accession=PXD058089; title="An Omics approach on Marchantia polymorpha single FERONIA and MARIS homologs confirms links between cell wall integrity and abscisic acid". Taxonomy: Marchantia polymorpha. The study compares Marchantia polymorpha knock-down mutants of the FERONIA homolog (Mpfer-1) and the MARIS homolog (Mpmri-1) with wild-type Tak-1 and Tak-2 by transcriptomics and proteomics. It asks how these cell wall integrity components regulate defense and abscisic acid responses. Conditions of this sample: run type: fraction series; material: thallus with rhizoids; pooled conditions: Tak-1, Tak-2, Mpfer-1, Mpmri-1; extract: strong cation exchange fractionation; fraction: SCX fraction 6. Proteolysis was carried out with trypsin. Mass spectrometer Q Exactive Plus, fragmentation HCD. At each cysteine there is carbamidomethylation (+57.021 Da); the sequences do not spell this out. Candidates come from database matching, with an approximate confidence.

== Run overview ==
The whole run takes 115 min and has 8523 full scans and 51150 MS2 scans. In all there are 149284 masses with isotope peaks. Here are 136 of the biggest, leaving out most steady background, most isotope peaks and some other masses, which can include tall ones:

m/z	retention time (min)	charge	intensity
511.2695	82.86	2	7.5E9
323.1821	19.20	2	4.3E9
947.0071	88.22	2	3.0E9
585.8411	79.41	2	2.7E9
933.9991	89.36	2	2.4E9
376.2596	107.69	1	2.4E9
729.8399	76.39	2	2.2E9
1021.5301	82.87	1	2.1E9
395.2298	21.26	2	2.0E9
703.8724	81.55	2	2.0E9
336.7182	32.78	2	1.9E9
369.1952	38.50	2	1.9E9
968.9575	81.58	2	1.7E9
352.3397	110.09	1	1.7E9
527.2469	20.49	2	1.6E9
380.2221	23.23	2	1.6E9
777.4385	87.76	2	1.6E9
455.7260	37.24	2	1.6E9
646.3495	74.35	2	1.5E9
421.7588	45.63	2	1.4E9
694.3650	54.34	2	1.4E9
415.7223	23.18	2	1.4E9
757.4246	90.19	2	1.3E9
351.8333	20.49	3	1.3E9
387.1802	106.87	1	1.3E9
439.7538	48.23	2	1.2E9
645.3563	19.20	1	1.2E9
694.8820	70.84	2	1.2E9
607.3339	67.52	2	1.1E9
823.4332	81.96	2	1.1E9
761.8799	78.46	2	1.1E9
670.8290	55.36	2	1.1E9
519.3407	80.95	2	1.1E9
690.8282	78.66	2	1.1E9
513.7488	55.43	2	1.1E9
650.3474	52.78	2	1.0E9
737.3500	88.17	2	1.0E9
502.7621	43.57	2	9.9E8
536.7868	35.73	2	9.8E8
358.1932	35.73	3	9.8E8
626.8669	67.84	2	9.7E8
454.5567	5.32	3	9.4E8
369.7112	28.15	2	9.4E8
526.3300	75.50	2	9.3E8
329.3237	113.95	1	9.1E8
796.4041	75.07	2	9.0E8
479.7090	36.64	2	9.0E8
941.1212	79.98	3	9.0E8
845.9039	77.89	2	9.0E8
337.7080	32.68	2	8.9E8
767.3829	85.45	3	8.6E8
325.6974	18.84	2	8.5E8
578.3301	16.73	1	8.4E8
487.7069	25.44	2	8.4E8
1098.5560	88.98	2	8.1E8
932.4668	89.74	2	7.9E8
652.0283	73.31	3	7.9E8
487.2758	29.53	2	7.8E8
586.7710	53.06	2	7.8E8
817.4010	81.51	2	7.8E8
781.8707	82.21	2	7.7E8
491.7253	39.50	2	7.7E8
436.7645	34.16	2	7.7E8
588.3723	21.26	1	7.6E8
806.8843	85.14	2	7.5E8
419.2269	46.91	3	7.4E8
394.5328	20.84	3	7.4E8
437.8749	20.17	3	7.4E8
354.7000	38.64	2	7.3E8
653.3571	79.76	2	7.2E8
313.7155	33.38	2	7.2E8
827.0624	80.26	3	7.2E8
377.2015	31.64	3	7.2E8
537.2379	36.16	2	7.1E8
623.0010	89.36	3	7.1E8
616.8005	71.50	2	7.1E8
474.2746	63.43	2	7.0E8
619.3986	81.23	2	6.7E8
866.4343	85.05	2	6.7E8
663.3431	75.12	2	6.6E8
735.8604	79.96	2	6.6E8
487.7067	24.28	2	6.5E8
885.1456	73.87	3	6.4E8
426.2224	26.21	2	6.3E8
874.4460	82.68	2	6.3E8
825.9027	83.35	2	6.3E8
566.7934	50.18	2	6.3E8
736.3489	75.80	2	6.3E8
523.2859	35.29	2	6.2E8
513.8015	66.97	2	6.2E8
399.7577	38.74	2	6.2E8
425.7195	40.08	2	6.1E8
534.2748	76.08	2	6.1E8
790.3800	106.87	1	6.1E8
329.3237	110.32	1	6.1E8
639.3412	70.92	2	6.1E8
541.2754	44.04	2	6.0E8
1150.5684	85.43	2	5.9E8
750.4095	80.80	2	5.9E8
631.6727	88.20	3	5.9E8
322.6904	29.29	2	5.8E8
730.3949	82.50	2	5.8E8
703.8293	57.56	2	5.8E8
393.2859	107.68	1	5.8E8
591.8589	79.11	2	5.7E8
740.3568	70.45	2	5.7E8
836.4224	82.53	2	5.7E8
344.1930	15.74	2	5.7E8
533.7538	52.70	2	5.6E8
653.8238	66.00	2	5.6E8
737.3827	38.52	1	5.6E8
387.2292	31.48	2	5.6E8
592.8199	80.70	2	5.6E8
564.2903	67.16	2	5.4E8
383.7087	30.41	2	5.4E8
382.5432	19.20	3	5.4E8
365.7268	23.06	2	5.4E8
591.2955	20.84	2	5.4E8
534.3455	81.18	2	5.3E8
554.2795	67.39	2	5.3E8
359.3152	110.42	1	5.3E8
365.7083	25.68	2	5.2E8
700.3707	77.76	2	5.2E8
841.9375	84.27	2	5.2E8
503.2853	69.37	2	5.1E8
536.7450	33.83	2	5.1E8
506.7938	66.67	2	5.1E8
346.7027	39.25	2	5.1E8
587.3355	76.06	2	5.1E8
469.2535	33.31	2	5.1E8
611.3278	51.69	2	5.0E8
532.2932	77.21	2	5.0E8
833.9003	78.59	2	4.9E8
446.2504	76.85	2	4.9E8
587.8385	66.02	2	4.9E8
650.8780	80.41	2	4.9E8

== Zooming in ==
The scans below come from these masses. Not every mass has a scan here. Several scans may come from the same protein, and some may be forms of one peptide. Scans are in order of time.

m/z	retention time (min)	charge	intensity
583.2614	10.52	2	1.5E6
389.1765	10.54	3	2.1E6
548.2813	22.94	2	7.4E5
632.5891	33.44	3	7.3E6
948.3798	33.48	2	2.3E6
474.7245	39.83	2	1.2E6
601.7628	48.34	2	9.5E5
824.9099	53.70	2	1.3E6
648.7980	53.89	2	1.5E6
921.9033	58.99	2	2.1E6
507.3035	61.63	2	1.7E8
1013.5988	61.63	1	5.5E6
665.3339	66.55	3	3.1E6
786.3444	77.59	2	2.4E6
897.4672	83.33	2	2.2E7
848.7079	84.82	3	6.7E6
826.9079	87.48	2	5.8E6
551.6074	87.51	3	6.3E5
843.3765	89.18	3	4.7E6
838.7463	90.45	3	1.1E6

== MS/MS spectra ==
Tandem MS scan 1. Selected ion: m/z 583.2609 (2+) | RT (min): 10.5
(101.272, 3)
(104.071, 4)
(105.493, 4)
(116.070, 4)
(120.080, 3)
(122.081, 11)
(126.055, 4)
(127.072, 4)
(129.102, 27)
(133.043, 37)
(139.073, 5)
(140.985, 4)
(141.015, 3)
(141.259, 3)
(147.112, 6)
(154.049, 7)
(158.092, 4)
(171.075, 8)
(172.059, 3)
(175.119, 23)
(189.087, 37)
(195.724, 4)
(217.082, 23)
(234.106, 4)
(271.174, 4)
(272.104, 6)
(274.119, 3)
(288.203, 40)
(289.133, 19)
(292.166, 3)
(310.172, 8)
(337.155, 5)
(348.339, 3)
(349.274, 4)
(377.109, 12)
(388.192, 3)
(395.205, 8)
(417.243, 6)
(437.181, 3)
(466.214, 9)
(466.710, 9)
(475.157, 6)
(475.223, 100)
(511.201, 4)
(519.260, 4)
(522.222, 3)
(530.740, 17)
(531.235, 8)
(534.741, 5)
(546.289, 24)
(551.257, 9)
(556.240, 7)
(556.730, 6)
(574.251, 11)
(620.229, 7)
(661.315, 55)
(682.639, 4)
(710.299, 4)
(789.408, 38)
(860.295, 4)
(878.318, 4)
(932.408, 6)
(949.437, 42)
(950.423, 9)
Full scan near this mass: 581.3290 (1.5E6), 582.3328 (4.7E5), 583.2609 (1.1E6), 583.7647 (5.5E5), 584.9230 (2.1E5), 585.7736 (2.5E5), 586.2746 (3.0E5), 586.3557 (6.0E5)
Likeliest peptide: SECKDEELR 0.99
Protein: Golgi apparatus protein 1 (MARPO_0133s0036, A0A2R6W7Q9)
Identified fragments: {"y1+": 175.119, "y2+": 288.203, "y3+": 417.243, "y4+": 546.289, "y5+": 661.315, "y6+": 789.408, "y6++": 395.205, "y7+": 949.437, "y7++": 475.223, "b2+": 217.082, "b3+": 377.109, "b5+": 620.229, "b7+": 878.318, "y1-NH3+": 158.092, "y2-NH3+": 271.174, "y7-NH3+": 932.408, "y7-H2O++": 466.214, "y7-NH3++": 466.710, "y8-H2O++": 530.740, "y8-NH3++": 531.235, "b7-H2O+": 860.295, "a2+": 189.087, "p-H2O++": 574.251, "internal CK": 289.133, "C(cam) immonium": 133.043}

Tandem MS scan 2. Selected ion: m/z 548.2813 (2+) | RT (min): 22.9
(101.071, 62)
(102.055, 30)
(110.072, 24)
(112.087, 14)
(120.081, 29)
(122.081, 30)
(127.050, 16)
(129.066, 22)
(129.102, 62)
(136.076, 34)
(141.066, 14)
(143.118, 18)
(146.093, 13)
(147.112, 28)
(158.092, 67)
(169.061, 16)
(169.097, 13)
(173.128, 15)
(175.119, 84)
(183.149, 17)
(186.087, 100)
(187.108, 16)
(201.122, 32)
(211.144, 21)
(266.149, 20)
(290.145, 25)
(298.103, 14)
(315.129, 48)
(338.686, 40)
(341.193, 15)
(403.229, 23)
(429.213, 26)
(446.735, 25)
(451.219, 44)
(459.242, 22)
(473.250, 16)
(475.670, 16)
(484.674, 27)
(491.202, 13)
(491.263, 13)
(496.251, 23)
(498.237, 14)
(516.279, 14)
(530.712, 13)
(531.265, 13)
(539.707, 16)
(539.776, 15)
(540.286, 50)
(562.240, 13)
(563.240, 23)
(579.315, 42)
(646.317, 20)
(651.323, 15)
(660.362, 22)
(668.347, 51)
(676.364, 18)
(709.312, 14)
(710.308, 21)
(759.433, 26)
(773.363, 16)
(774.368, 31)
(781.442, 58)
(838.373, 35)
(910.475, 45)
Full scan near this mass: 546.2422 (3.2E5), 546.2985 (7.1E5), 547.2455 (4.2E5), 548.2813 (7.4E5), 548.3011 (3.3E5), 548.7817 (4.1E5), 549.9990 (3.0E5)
Likeliest peptide: NAELQHIDR 0.99
Protein: Lysosomal Pro-X carboxypeptidase (AXG93_4698s1010, A0A176VJF0)
Identified fragments: {"y1+": 175.119, "y2+": 290.145, "y3+": 403.229, "y4+": 540.286, "y5+": 668.347, "y7+": 910.475, "y8++": 491.263, "b2+": 186.087, "b3+": 315.129, "y5-NH3+": 651.323, "y7-H2O++": 446.735, "b2-NH3+": 169.061, "b3-NH3+": 298.103, "a2+": 158.092, "Q immonium": 101.071, "E immonium": 102.055, "H immonium": 110.072, "R-NH3 immonium": 112.087}

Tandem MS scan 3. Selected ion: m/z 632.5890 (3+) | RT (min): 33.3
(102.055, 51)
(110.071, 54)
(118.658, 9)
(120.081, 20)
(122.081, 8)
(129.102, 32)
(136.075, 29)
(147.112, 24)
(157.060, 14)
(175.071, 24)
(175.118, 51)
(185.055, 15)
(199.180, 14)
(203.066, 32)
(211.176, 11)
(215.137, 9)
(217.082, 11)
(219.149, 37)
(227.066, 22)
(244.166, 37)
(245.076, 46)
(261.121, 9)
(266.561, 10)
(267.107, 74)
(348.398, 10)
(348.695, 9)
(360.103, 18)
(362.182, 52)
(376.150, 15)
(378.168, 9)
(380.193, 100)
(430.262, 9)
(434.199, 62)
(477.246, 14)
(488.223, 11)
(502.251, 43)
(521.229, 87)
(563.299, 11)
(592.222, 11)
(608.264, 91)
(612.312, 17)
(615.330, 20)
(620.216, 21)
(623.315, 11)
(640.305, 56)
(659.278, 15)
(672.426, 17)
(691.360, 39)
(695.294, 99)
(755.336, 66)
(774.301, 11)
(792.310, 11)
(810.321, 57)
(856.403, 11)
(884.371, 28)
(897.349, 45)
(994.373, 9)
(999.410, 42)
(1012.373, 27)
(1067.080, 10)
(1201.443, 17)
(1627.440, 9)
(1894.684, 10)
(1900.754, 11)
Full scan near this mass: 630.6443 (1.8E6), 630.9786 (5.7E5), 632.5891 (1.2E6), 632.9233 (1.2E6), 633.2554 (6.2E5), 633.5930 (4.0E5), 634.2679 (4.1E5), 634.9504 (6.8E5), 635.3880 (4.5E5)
Likeliest peptide: HELPYDEDSDSSSGSDR 0.99
Protein: Hemimethylated DNA-binding domain-containing protein (AXG93_436s1180, A0A176VCJ2)
Identified fragments: {"y1+": 175.118, "y4+": 434.199, "y5+": 521.229, "y5++": 261.121, "y6+": 608.264, "y7+": 695.294, "y8+": 810.321, "y9+": 897.349, "y10+": 1012.373, "b2+": 267.107, "b3+": 380.193, "b4+": 477.246, "b5+": 640.305, "b6+": 755.336, "b6++": 378.168, "b7+": 884.371, "b8+": 999.410, "b10+": 1201.443, "y8-H2O+": 792.310, "y10-H2O+": 994.373, "y12-NH3++": 620.216, "b3-H2O+": 362.182, "b10-H2O++": 592.222, "a5+": 612.312, "internal SS-H2O": 157.060, "internal SS": 175.071, "internal DS-H2O": 185.055, "internal DS": 203.066, "internal DE-CO": 217.082, "internal DE-H2O": 227.066, "internal DE": 245.076, "internal DED": 360.103, "internal PYD": 376.150, "E immonium": 102.055, "H immonium": 110.071, "Y immonium": 136.075}

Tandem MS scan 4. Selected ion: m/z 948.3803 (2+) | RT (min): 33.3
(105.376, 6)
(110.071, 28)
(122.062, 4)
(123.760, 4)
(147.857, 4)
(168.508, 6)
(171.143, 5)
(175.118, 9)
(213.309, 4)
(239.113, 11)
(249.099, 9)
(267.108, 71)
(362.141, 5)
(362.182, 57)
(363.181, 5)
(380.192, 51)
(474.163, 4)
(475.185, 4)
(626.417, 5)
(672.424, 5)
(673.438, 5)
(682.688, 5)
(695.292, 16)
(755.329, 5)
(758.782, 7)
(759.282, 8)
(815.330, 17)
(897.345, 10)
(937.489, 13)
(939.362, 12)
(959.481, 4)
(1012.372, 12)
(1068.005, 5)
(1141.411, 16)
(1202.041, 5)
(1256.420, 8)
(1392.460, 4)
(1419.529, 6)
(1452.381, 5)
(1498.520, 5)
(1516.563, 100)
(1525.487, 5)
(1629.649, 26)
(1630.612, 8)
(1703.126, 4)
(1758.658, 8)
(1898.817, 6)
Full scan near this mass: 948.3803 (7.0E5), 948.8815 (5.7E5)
Same neutral mass as scan 3, at another charge and at about the same time. Shared peaks include that scan's b2+, b3+, b6+, y1+, y7+, y9+ and y10+.
Likeliest peptide: HELPYDEDSDSSSGSDR 0.99
Protein: Hemimethylated DNA-binding domain-containing protein (AXG93_436s1180, A0A176VCJ2)
Identified fragments: {"y1+": 175.118, "y7+": 695.292, "y9+": 897.345, "y10+": 1012.372, "y11+": 1141.411, "y13+": 1419.529, "y14+": 1516.563, "y14++": 758.782, "y15+": 1629.649, "y15++": 815.330, "b2+": 267.108, "b3+": 380.192, "b6+": 755.329, "b2-H2O+": 249.099, "b3-H2O+": 362.182, "a2+": 239.113, "p-H2O++": 939.362, "H immonium": 110.071, "y14++ isotope": 759.282}

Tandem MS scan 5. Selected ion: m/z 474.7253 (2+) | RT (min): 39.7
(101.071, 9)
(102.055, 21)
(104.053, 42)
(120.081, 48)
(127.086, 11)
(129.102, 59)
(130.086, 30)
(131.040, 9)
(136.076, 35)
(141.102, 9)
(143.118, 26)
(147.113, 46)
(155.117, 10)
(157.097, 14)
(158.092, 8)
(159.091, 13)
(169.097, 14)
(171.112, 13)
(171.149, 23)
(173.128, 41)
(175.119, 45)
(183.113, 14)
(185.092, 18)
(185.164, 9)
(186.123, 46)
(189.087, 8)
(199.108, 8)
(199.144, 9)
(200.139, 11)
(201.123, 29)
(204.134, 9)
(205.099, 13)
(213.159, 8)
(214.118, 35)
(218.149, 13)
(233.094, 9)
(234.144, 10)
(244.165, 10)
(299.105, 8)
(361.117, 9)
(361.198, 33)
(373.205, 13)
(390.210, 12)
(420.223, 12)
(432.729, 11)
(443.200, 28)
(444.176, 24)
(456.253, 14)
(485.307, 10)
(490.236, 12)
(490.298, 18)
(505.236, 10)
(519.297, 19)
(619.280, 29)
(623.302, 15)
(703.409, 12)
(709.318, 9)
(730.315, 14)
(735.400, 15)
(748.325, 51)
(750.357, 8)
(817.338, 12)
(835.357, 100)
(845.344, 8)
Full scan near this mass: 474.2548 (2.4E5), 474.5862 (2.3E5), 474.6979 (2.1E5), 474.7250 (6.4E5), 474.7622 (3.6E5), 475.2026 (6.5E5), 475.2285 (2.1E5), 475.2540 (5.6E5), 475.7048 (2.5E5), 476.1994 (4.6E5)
Likeliest peptide: LSEEEWR 0.99
Protein: Uncharacterized protein (AXG93_4368s2010, A0A176VZM0)
Identified fragments: {"y1+": 175.119, "y2+": 361.198, "y3+": 490.236, "y4+": 619.280, "y5+": 748.325, "y6+": 835.357, "b2+": 201.123, "y1-NH3+": 158.092, "y5-H2O+": 730.315, "b2-H2O+": 183.113, "a2+": 173.128, "E immonium": 102.055, "W immonium": 159.091}

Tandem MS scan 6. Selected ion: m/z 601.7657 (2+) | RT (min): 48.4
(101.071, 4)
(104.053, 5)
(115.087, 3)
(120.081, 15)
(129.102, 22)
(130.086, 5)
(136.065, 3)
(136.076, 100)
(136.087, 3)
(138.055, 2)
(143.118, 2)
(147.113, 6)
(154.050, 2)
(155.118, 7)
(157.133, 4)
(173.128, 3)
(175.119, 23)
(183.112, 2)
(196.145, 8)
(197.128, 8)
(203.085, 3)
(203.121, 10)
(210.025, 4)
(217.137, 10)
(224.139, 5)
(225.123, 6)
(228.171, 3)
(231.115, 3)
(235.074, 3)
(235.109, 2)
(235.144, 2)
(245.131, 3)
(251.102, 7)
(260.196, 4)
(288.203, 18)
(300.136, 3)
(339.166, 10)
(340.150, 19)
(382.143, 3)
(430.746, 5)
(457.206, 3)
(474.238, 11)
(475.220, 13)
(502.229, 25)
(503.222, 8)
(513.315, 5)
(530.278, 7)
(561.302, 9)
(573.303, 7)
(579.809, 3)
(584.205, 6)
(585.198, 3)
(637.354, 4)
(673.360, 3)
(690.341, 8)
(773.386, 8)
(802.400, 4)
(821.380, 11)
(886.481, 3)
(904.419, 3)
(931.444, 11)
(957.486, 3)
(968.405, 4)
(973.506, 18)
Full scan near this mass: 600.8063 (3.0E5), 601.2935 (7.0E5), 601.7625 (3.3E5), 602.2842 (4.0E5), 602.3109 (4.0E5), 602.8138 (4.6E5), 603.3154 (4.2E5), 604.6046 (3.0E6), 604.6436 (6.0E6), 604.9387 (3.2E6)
Likeliest peptide: FSM[Oxidation]MEASDIR 0.99
Protein: Golgi apparatus protein 1 (MARPO_0133s0036, A0A2R6W7Q9)
Identified fragments: {"y1+": 175.119, "y2+": 288.203, "y5+": 561.302, "y6+": 690.341, "y7+": 821.380, "y8+": 968.405, "b2+": 235.109, "b3+": 382.143, "y8-CH4SO+": 904.419, "M immonium": 104.053, "F immonium": 120.081}

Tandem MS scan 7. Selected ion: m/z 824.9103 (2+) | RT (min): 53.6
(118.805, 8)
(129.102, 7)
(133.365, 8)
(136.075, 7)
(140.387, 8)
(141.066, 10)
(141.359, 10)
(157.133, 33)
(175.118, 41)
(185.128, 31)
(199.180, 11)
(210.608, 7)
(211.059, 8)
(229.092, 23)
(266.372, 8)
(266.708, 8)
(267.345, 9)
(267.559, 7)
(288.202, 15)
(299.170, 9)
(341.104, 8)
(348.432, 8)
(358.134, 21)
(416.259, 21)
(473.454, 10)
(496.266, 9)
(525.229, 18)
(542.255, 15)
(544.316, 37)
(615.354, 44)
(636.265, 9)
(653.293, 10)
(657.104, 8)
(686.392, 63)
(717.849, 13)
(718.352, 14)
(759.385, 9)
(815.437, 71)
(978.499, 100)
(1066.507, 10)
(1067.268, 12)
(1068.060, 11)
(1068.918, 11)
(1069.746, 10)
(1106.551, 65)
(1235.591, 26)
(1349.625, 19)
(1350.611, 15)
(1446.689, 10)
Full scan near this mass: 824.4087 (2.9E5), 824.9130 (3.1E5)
Likeliest peptide: ALNNEQYEAAQQLR isolated at M+1 0.99
Protein: Hemimethylated DNA-binding domain-containing protein (AXG93_436s1180, A0A176VCJ2)
Identified fragments: {"y1+": 175.118, "y2+": 288.202, "y3+": 416.259, "y4+": 544.316, "y5+": 615.354, "y6+": 686.392, "y7+": 815.437, "y8+": 978.499, "y9+": 1106.551, "y10+": 1235.591, "y11+": 1349.625, "b2+": 185.128, "b3+": 299.170, "b5+": 542.255, "b5-NH3+": 525.229, "b6-NH3+": 653.293, "a2+": 157.133, "internal NN": 229.092, "internal NNE": 358.134, "Y immonium": 136.075}

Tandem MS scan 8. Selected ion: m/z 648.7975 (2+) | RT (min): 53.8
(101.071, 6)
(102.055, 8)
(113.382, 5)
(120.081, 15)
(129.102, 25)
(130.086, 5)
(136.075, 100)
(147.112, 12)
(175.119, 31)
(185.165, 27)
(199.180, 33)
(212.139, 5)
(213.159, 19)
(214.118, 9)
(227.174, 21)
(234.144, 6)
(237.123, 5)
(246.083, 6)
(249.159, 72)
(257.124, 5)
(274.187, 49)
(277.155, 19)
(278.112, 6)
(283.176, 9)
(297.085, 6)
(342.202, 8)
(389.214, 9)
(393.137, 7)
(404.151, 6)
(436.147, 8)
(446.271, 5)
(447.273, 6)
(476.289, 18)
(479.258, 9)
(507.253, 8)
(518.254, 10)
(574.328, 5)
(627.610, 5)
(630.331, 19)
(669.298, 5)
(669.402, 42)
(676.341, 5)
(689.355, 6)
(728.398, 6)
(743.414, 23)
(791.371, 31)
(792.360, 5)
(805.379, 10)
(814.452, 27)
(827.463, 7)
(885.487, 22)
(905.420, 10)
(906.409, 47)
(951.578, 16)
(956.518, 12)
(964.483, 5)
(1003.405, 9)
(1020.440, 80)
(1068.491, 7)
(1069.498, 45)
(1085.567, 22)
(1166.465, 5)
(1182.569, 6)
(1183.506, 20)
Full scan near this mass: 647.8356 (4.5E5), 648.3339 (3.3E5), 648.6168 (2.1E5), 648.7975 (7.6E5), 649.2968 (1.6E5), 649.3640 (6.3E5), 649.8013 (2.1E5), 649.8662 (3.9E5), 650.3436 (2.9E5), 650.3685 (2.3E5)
Likeliest peptide: IYNDCLEDVR 0.99
Protein: Golgi apparatus protein 1 (MARPO_0133s0036, A0A2R6W7Q9)
Identified fragments: {"y1+": 175.119, "y2+": 274.187, "y3+": 389.214, "y4+": 518.254, "y6+": 791.371, "y8+": 1020.440, "y9+": 1183.506, "b2+": 277.155, "y8-NH3+": 1003.405, "a2+": 249.159, "internal YN": 278.112, "internal YND": 393.137, "E immonium": 102.055, "Y immonium": 136.075}
Likely also present: LVEAAAIQNAAAR, charge 2, m/z 649.36; its peaks: b2+ 213.159, b3+ 342.202, y6+ 630.331, y7+ 743.414, y8+ 814.452, y9+ 885.487, y11+ 1085.567

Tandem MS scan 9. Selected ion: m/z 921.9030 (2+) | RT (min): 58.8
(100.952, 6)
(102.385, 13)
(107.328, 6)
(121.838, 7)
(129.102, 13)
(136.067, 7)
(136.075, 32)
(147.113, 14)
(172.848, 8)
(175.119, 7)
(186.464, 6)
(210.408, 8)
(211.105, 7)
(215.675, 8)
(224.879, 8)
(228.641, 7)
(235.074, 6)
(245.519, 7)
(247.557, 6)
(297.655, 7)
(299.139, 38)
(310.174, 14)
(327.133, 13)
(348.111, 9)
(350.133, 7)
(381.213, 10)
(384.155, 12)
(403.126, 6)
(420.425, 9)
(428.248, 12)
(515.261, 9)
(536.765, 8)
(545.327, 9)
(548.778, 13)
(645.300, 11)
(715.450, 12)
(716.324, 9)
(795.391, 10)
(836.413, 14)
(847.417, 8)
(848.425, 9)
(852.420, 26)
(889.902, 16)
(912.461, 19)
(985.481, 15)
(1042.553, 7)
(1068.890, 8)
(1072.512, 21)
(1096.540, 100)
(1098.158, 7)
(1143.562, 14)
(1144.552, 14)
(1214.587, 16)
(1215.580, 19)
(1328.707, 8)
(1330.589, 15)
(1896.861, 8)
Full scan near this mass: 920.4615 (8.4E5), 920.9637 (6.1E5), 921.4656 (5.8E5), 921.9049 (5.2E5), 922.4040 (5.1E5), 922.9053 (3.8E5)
Likeliest peptide: YYGESM[Oxidation]PFGSQQAAYK 0.99
Protein: Lysosomal Pro-X carboxypeptidase (AXG93_4698s1010, A0A176VJF0)
Identified fragments: {"y1+": 147.113, "y2+": 310.174, "y3+": 381.213, "y7+": 795.391, "y8+": 852.420, "y10+": 1096.540, "y10++": 548.778, "y12+": 1330.589, "b2+": 327.133, "b3+": 384.155, "y1-H2O+": 129.102, "a2+": 299.139, "p-CH4SO++": 889.902, "internal SM[Oxidation]": 235.074, "internal YGE": 350.133, "internal PFGSQQ": 645.300, "Y immonium": 136.075}

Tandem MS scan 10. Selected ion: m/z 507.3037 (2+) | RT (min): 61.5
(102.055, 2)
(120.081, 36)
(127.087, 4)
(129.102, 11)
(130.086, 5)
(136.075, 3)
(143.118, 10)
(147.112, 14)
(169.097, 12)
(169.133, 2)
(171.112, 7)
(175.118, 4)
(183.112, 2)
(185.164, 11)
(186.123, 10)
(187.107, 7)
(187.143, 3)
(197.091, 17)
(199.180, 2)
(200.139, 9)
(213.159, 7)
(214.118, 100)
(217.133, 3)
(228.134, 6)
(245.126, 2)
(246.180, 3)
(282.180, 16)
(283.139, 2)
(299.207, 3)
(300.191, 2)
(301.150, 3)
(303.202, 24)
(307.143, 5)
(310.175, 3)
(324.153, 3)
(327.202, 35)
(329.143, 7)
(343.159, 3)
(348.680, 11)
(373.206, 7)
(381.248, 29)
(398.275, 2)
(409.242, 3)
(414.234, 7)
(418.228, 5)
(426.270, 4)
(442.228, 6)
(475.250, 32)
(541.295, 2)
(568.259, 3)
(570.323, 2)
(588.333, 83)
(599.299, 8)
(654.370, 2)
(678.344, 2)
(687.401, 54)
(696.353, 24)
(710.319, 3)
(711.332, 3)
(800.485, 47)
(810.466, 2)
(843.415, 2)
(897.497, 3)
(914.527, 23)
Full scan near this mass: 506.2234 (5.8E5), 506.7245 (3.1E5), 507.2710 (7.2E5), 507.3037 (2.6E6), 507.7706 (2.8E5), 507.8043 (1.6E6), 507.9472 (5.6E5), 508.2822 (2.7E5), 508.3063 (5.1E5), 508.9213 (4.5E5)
Likeliest peptide: VNLVIGDGVK 0.99
Protein: spermidine synthase (Mp_6g18590, A0AAF6BTH3)
Identified fragments: {"y1+": 147.112, "y2+": 246.180, "y3+": 303.202, "y4+": 418.228, "y5+": 475.250, "y6+": 588.333, "y7+": 687.401, "y8+": 800.485, "y9+": 914.527, "b2+": 214.118, "b3+": 327.202, "b4+": 426.270, "y1-H2O+": 129.102, "y1-NH3+": 130.086, "y6-H2O+": 570.323, "y9-NH3+": 897.497, "b2-NH3+": 197.091, "b3-NH3+": 310.175, "b4-NH3+": 409.242, "a2+": 186.123, "a3+": 299.207, "a4+": 398.275, "internal IG-CO": 143.118, "internal IG": 171.112, "internal LV-CO": 185.164, "internal NL-CO": 200.139, "internal LV": 213.159, "internal NL": 228.134, "internal GDGV": 329.143, "internal IGDG": 343.159}

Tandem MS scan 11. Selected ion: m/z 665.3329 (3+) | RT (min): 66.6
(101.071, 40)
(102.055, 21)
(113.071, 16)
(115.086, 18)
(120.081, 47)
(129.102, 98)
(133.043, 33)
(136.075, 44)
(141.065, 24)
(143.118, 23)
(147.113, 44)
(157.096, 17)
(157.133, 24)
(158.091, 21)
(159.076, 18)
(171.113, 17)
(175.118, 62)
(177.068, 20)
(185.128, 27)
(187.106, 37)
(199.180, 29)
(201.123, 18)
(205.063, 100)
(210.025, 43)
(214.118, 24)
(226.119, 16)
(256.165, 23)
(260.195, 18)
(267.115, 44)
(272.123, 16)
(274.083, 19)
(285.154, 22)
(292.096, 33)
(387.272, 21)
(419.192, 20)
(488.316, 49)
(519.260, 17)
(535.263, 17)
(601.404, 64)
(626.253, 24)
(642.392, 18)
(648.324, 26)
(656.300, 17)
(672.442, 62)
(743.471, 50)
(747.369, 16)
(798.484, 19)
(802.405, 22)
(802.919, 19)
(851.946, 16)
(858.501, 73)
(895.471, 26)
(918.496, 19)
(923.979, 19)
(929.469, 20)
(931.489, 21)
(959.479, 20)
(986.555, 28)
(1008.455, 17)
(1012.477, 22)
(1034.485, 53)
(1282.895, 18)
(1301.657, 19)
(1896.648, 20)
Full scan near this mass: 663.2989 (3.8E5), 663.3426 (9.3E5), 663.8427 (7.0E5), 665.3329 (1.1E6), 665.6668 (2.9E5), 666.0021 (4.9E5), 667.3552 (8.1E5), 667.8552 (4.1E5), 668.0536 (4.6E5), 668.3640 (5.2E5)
Likeliest peptide: M[Oxidation]GSVSSKDEAQDAALTVLR 0.99
Protein: Hemimethylated DNA-binding domain-containing protein (AXG93_436s1180, A0A176VCJ2)
Identified fragments: {"y1+": 175.118, "y3+": 387.272, "y4+": 488.316, "y5+": 601.404, "y6+": 672.442, "y7+": 743.471, "y8+": 858.501, "y9+": 986.555, "y12+": 1301.657, "y15++": 802.405, "y16++": 851.946, "y17++": 895.471, "y18++": 923.979, "b2+": 205.063, "b3+": 292.096, "b12++": 626.253, "y1-NH3+": 158.091, "b2-CH4SO+": 141.065, "b3-H2O+": 274.083, "a2+": 177.068, "internal AAL": 256.165, "Q immonium": 101.071, "E immonium": 102.055}

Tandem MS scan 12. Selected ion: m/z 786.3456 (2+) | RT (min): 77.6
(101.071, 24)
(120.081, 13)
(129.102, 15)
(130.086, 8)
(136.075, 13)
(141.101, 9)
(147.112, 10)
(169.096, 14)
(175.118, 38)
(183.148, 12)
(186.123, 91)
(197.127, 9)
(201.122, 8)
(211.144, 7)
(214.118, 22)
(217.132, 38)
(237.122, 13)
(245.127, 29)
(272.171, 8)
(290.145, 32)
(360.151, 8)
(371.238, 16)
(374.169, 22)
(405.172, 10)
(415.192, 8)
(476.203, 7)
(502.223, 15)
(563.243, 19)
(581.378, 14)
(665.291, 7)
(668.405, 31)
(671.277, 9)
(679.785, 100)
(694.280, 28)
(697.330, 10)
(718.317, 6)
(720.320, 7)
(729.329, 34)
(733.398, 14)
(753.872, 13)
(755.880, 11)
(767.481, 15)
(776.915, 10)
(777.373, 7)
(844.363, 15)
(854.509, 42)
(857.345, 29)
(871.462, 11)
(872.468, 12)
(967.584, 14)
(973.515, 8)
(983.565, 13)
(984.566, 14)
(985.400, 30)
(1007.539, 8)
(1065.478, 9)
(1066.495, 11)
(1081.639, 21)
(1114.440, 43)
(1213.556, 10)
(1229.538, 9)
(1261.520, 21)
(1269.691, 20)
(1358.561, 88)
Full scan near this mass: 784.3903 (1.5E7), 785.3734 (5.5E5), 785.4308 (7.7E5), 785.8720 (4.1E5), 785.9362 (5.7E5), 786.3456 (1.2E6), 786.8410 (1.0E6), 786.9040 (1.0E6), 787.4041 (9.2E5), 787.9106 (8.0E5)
Likeliest peptide: NVPFEQYMSADDR 0.99
Protein: Uncharacterized protein (AXG93_4368s2010, A0A176VZM0)
Identified fragments: {"y1+": 175.118, "y2+": 290.145, "y3+": 405.172, "y4+": 476.203, "y5+": 563.243, "y6+": 694.280, "y7+": 857.345, "y8+": 985.400, "y9+": 1114.440, "y10+": 1261.520, "y11+": 1358.561, "y11++": 679.785, "b2+": 214.118, "y11-NH3++": 671.277, "y12-H2O++": 720.320, "b6-H2O+": 697.330, "a2+": 186.123, "internal VP": 197.127, "internal PF-CO": 217.132, "internal PF": 245.127, "internal PFE": 374.169, "internal PFEQY": 665.291, "Q immonium": 101.071, "F immonium": 120.081, "Y immonium": 136.075}

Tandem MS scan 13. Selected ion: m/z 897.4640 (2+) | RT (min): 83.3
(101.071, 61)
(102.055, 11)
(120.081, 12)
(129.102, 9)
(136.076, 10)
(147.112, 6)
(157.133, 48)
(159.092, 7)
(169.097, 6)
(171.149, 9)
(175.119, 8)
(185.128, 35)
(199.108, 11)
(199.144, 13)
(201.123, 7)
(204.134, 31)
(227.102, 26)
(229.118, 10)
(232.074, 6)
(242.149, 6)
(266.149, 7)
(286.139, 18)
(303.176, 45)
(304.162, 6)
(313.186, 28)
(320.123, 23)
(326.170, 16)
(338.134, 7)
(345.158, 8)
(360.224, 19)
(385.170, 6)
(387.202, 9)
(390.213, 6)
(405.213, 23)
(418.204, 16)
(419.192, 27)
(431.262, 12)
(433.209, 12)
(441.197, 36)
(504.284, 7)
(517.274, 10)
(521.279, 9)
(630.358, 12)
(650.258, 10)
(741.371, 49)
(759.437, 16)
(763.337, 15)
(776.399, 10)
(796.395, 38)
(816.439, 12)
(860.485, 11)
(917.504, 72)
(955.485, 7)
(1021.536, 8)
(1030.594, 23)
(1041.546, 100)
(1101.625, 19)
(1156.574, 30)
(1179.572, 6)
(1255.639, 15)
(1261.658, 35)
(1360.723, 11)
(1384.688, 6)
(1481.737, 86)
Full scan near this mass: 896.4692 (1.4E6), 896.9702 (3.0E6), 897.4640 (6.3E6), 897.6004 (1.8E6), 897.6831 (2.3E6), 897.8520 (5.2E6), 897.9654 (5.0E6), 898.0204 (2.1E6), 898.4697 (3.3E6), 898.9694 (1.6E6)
Likeliest peptide: AIQPEVDPQWLVDQR 0.99
Protein: Lysosomal Pro-X carboxypeptidase (AXG93_4698s1010, A0A176VJF0)
Identified fragments: {"y1+": 175.119, "y2+": 303.176, "y3+": 418.204, "y4+": 517.274, "y5+": 630.358, "y6+": 816.439, "y8+": 1041.546, "y8++": 521.279, "y9+": 1156.574, "y10+": 1255.639, "y11+": 1384.688, "y12+": 1481.737, "y12++": 741.371, "b2+": 185.128, "b3+": 313.186, "y13-H2O++": 796.395, "a2+": 157.133, "internal PE-CO": 199.108, "internal EV-CO": 201.123, "internal PE": 227.102, "internal EV": 229.118, "internal IQ": 242.149, "internal PEV": 326.170, "internal PEVD": 441.197, "Q immonium": 101.071, "E immonium": 102.055, "W immonium": 159.092}

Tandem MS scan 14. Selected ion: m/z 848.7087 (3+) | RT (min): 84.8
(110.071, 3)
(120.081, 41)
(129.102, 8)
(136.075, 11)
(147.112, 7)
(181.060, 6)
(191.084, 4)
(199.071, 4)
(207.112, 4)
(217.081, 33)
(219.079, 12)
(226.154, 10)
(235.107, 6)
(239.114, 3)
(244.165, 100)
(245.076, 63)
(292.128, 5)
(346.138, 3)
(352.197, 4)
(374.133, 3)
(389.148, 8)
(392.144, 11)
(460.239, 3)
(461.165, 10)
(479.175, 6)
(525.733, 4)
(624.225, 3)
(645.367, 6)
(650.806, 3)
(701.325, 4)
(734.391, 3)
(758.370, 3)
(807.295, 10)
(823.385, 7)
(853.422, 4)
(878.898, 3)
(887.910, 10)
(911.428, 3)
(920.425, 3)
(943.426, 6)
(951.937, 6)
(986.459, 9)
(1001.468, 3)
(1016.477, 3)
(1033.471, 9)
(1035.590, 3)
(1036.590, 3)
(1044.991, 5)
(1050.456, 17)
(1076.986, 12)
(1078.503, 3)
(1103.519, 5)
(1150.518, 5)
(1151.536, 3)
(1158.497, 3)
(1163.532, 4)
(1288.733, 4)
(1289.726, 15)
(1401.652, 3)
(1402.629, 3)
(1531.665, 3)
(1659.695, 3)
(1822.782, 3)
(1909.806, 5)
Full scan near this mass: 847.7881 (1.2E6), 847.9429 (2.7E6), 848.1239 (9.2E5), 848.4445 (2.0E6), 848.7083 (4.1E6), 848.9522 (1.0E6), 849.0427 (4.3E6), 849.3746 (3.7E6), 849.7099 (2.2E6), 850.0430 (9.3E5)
Likeliest peptide: DEFSYQEMITHLPM[Oxidation]CSVTDPK 0.99
Protein: spermidine synthase (Mp_6g18590, A0AAF6BTH3)
Identified fragments: {"y1+": 147.112, "y2+": 244.165, "y4+": 460.239, "y9+": 1050.456, "y9++": 525.733, "y10+": 1163.532, "y11++": 650.806, "y12+": 1401.652, "y12++": 701.325, "y14++": 823.385, "y15++": 887.910, "y16++": 951.937, "y17++": 1033.471, "y18++": 1076.986, "y19++": 1150.518, "b2+": 245.076, "b3+": 392.144, "b4+": 479.175, "y1-H2O+": 129.102, "y2-H2O+": 226.154, "y9-CH4SO+": 986.459, "y15-H2O++": 878.898, "y16-NH3++": 943.426, "y17-CH4SO++": 1001.468, "y18-CH4SO++": 1044.991, "b3-H2O+": 374.133, "b4-H2O+": 461.165, "b5-H2O+": 624.225, "a2+": 217.081, "internal FS-CO": 207.112, "internal FS": 235.107, "internal TH": 239.114, "internal YQ": 292.128, "internal ITH": 352.197, "internal QEM": 389.148, "H immonium": 110.071, "F immonium": 120.081, "Y immonium": 136.075}

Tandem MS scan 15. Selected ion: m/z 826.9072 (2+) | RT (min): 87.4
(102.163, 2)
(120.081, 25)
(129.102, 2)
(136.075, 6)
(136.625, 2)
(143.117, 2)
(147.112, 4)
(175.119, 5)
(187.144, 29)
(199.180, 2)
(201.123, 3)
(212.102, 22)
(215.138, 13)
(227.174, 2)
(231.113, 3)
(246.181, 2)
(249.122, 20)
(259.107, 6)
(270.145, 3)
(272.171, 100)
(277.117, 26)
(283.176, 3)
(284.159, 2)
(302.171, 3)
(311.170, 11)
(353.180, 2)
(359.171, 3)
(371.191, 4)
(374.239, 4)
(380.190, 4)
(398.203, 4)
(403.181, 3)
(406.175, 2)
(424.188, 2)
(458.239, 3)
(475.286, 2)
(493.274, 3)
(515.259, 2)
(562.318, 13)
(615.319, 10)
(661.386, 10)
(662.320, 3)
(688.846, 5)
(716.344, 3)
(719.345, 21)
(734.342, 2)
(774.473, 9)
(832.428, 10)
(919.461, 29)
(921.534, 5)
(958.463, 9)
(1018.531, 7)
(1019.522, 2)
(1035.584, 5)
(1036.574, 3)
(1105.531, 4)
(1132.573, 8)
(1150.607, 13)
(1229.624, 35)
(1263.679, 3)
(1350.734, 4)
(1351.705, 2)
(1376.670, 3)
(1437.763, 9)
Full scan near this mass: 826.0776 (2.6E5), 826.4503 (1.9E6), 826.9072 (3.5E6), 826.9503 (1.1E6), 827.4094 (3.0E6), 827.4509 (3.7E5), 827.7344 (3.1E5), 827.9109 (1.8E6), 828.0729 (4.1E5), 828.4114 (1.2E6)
Likeliest peptide: EFFPNVSIGFQDPR 0.99
Protein: spermidine synthase (Mp_6g18590, A0AAF6BTH3)
Identified fragments: {"y1+": 175.119, "y2+": 272.171, "y4+": 515.259, "y5+": 662.320, "y6+": 719.345, "y7+": 832.428, "y8+": 919.461, "y9+": 1018.531, "y10+": 1132.573, "y11+": 1229.624, "y11++": 615.319, "y12++": 688.846, "b2+": 277.117, "b3+": 424.188, "b6+": 734.342, "b2-H2O+": 259.107, "b3-H2O+": 406.175, "b6-H2O+": 716.344, "a2+": 249.122, "internal SI": 201.123, "internal PN": 212.102, "internal PNV": 311.170, "internal FPN": 359.171, "internal PNVS": 398.203, "internal FPNV": 458.239, "F immonium": 120.081}

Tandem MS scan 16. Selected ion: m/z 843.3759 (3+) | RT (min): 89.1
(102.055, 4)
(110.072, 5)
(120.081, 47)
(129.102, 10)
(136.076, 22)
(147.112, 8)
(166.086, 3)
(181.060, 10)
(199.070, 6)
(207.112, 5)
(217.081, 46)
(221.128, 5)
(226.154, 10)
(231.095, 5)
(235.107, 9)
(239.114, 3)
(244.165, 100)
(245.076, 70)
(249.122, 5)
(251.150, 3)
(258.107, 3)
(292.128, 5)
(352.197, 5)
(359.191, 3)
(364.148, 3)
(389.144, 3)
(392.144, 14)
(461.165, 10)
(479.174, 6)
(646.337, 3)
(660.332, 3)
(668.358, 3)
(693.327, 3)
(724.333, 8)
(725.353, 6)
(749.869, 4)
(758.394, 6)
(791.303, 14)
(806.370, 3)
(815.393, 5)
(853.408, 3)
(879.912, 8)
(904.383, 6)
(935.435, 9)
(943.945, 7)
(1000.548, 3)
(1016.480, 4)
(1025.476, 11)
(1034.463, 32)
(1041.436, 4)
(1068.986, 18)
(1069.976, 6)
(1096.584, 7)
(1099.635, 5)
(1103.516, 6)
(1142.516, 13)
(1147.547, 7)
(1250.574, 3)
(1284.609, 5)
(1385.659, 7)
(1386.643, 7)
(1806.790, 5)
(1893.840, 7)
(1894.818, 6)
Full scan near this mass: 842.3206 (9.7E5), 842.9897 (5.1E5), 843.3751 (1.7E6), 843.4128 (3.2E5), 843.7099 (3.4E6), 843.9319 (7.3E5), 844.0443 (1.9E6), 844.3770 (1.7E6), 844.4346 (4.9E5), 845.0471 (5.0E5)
Relative to scan 14, the neutral mass is about 16.00 Da lighter. The peaks in common include scan 14's b2+, b3+, b4+, y1+ and y2+. Shifted by that mass, divided by the ion's charge: scan 14's y9+ to 1034.463, y10+ to 1147.547, y12+ to 1385.659, y12++ to 693.327, y14++ to 815.393.
Likeliest peptide: DEFSYQEMITHLPMCSVTDPK 0.99
Protein: spermidine synthase (Mp_6g18590, A0AAF6BTH3)
Identified fragments: {"y1+": 147.112, "y2+": 244.165, "y3+": 359.191, "y6+": 646.337, "y7+": 806.370, "y9+": 1034.463, "y10+": 1147.547, "y11+": 1284.609, "y12+": 1385.659, "y12++": 693.327, "y13++": 749.869, "y14++": 815.393, "y15++": 879.912, "y16++": 943.945, "y17++": 1025.476, "y18++": 1068.986, "y19++": 1142.516, "b2+": 245.076, "b3+": 392.144, "b4+": 479.174, "y1-H2O+": 129.102, "y2-H2O+": 226.154, "y16-NH3++": 935.435, "y17-H2O++": 1016.480, "b4-H2O+": 461.165, "a2+": 217.081, "a3+": 364.148, "internal FS-CO": 207.112, "internal FS": 235.107, "internal TH": 239.114, "internal HL": 251.150, "internal QE": 258.107, "internal YQ": 292.128, "internal ITH": 352.197, "E immonium": 102.055, "H immonium": 110.072, "F immonium": 120.081, "Y immonium": 136.076}

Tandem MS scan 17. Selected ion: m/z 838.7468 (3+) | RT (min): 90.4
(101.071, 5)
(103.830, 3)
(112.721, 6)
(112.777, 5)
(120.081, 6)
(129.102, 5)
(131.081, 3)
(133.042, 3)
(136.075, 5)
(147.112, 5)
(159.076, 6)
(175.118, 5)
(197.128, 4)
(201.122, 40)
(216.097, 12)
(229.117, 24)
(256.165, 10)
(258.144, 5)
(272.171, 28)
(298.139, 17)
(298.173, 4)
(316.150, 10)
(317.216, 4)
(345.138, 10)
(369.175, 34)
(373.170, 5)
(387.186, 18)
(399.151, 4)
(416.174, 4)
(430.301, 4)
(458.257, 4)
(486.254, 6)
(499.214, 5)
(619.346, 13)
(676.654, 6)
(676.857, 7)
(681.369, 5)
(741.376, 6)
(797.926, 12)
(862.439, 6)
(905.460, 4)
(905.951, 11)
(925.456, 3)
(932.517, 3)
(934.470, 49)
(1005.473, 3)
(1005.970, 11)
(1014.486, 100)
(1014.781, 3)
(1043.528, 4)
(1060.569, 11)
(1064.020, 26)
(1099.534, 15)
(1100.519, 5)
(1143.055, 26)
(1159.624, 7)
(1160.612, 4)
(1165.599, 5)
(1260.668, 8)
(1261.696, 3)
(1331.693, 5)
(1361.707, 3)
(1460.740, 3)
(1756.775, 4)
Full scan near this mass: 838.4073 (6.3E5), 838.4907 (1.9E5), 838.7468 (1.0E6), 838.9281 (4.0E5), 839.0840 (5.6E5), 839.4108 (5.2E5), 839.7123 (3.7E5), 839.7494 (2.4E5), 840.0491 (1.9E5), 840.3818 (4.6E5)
Likeliest peptide: DISAVCGSELEDLLEVPREEPR isolated at M+1 0.99
Protein: Golgi apparatus protein 1 (MARPO_0133s0036, A0A2R6W7Q9)
Identified fragments: {"y1+": 175.118, "y2+": 272.171, "y10++": 619.346, "y11++": 676.857, "y12++": 741.376, "y13++": 797.926, "y14++": 862.439, "y15++": 905.951, "y16++": 934.470, "y17++": 1014.486, "y18++": 1064.020, "y19++": 1099.534, "y20++": 1143.055, "b2+": 229.117, "b3+": 316.150, "b4+": 387.186, "b5+": 486.254, "y16-H2O++": 925.456, "y17-H2O++": 1005.473, "y17-NH3++": 1005.970, "b3-H2O+": 298.139, "b4-H2O+": 369.175, "a2+": 201.122, "a5+": 458.257, "internal SA-CO": 131.081, "internal SA": 159.076, "internal VP": 197.128, "internal SAV": 258.144, "C(cam) immonium": 133.042}

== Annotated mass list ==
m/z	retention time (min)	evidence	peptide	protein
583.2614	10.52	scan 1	SECKDEELR	Golgi apparatus protein 1 (A0A2R6W7Q9)
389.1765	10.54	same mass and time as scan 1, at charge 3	SECKDEELR	Golgi apparatus protein 1 (A0A2R6W7Q9)
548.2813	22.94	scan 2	NAELQHIDR	Lysosomal Pro-X carboxypeptidase (A0A176VJF0)
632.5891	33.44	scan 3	HELPYDEDSDSSSGSDR	Hemimethylated DNA-binding domain-containing protein (A0A176VCJ2)
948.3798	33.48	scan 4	HELPYDEDSDSSSGSDR	Hemimethylated DNA-binding domain-containing protein (A0A176VCJ2)
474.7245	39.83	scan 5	LSEEEWR	Uncharacterized protein (A0A176VZM0)
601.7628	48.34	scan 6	FSM[Oxidation]MEASDIR	Golgi apparatus protein 1 (A0A2R6W7Q9)
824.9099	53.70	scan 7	ALNNEQYEAAQQLR isolated at M+1	Hemimethylated DNA-binding domain-containing protein (A0A176VCJ2)
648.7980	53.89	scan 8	IYNDCLEDVR	Golgi apparatus protein 1 (A0A2R6W7Q9)
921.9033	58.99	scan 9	YYGESM[Oxidation]PFGSQQAAYK	Lysosomal Pro-X carboxypeptidase (A0A176VJF0)
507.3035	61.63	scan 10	VNLVIGDGVK	spermidine synthase (A0AAF6BTH3)
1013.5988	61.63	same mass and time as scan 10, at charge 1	VNLVIGDGVK	spermidine synthase (A0AAF6BTH3)
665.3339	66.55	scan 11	M[Oxidation]GSVSSKDEAQDAALTVLR	Hemimethylated DNA-binding domain-containing protein (A0A176VCJ2)
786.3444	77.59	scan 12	NVPFEQYMSADDR	Uncharacterized protein (A0A176VZM0)
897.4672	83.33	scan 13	AIQPEVDPQWLVDQR	Lysosomal Pro-X carboxypeptidase (A0A176VJF0)
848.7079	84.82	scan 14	DEFSYQEMITHLPM[Oxidation]CSVTDPK	spermidine synthase (A0AAF6BTH3)
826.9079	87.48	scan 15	EFFPNVSIGFQDPR	spermidine synthase (A0AAF6BTH3)
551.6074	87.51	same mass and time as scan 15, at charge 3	EFFPNVSIGFQDPR	spermidine synthase (A0AAF6BTH3)
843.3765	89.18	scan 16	DEFSYQEMITHLPMCSVTDPK	spermidine synthase (A0AAF6BTH3)
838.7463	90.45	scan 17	DISAVCGSELEDLLEVPREEPR isolated at M+1	Golgi apparatus protein 1 (A0A2R6W7Q9)

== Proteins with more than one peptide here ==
- Scans 1, 6, 8 and 17: 4 peptides of Golgi apparatus protein 1 (MARPO_0133s0036, A0A2R6W7Q9). These scans cover residues 319-340, 494-503 and 595-613 of its 867 residues.
- Scans 2, 9 and 13: 3 peptides of Lysosomal Pro-X carboxypeptidase (AXG93_4698s1010, A0A176VJF0). These scans cover residues 444-459 and 779-802 of its 819 residues.
- Scans 3, 4, 7 and 11: 3 peptides of Hemimethylated DNA-binding domain-containing protein (AXG93_436s1180, A0A176VCJ2). These scans cover residues 139-152, 170-188 and 350-366 of its 366 residues.
- Scans 5 and 12: 2 peptides of Uncharacterized protein (AXG93_4368s2010, A0A176VZM0). These scans cover residues 433-445 and 460-466 of its 613 residues.
- Scans 10, 14, 15 and 16: 3 peptides of spermidine synthase (Mp_6g18590, A0AAF6BTH3). These scans cover residues 148-168 and 208-231 of its 385 residues.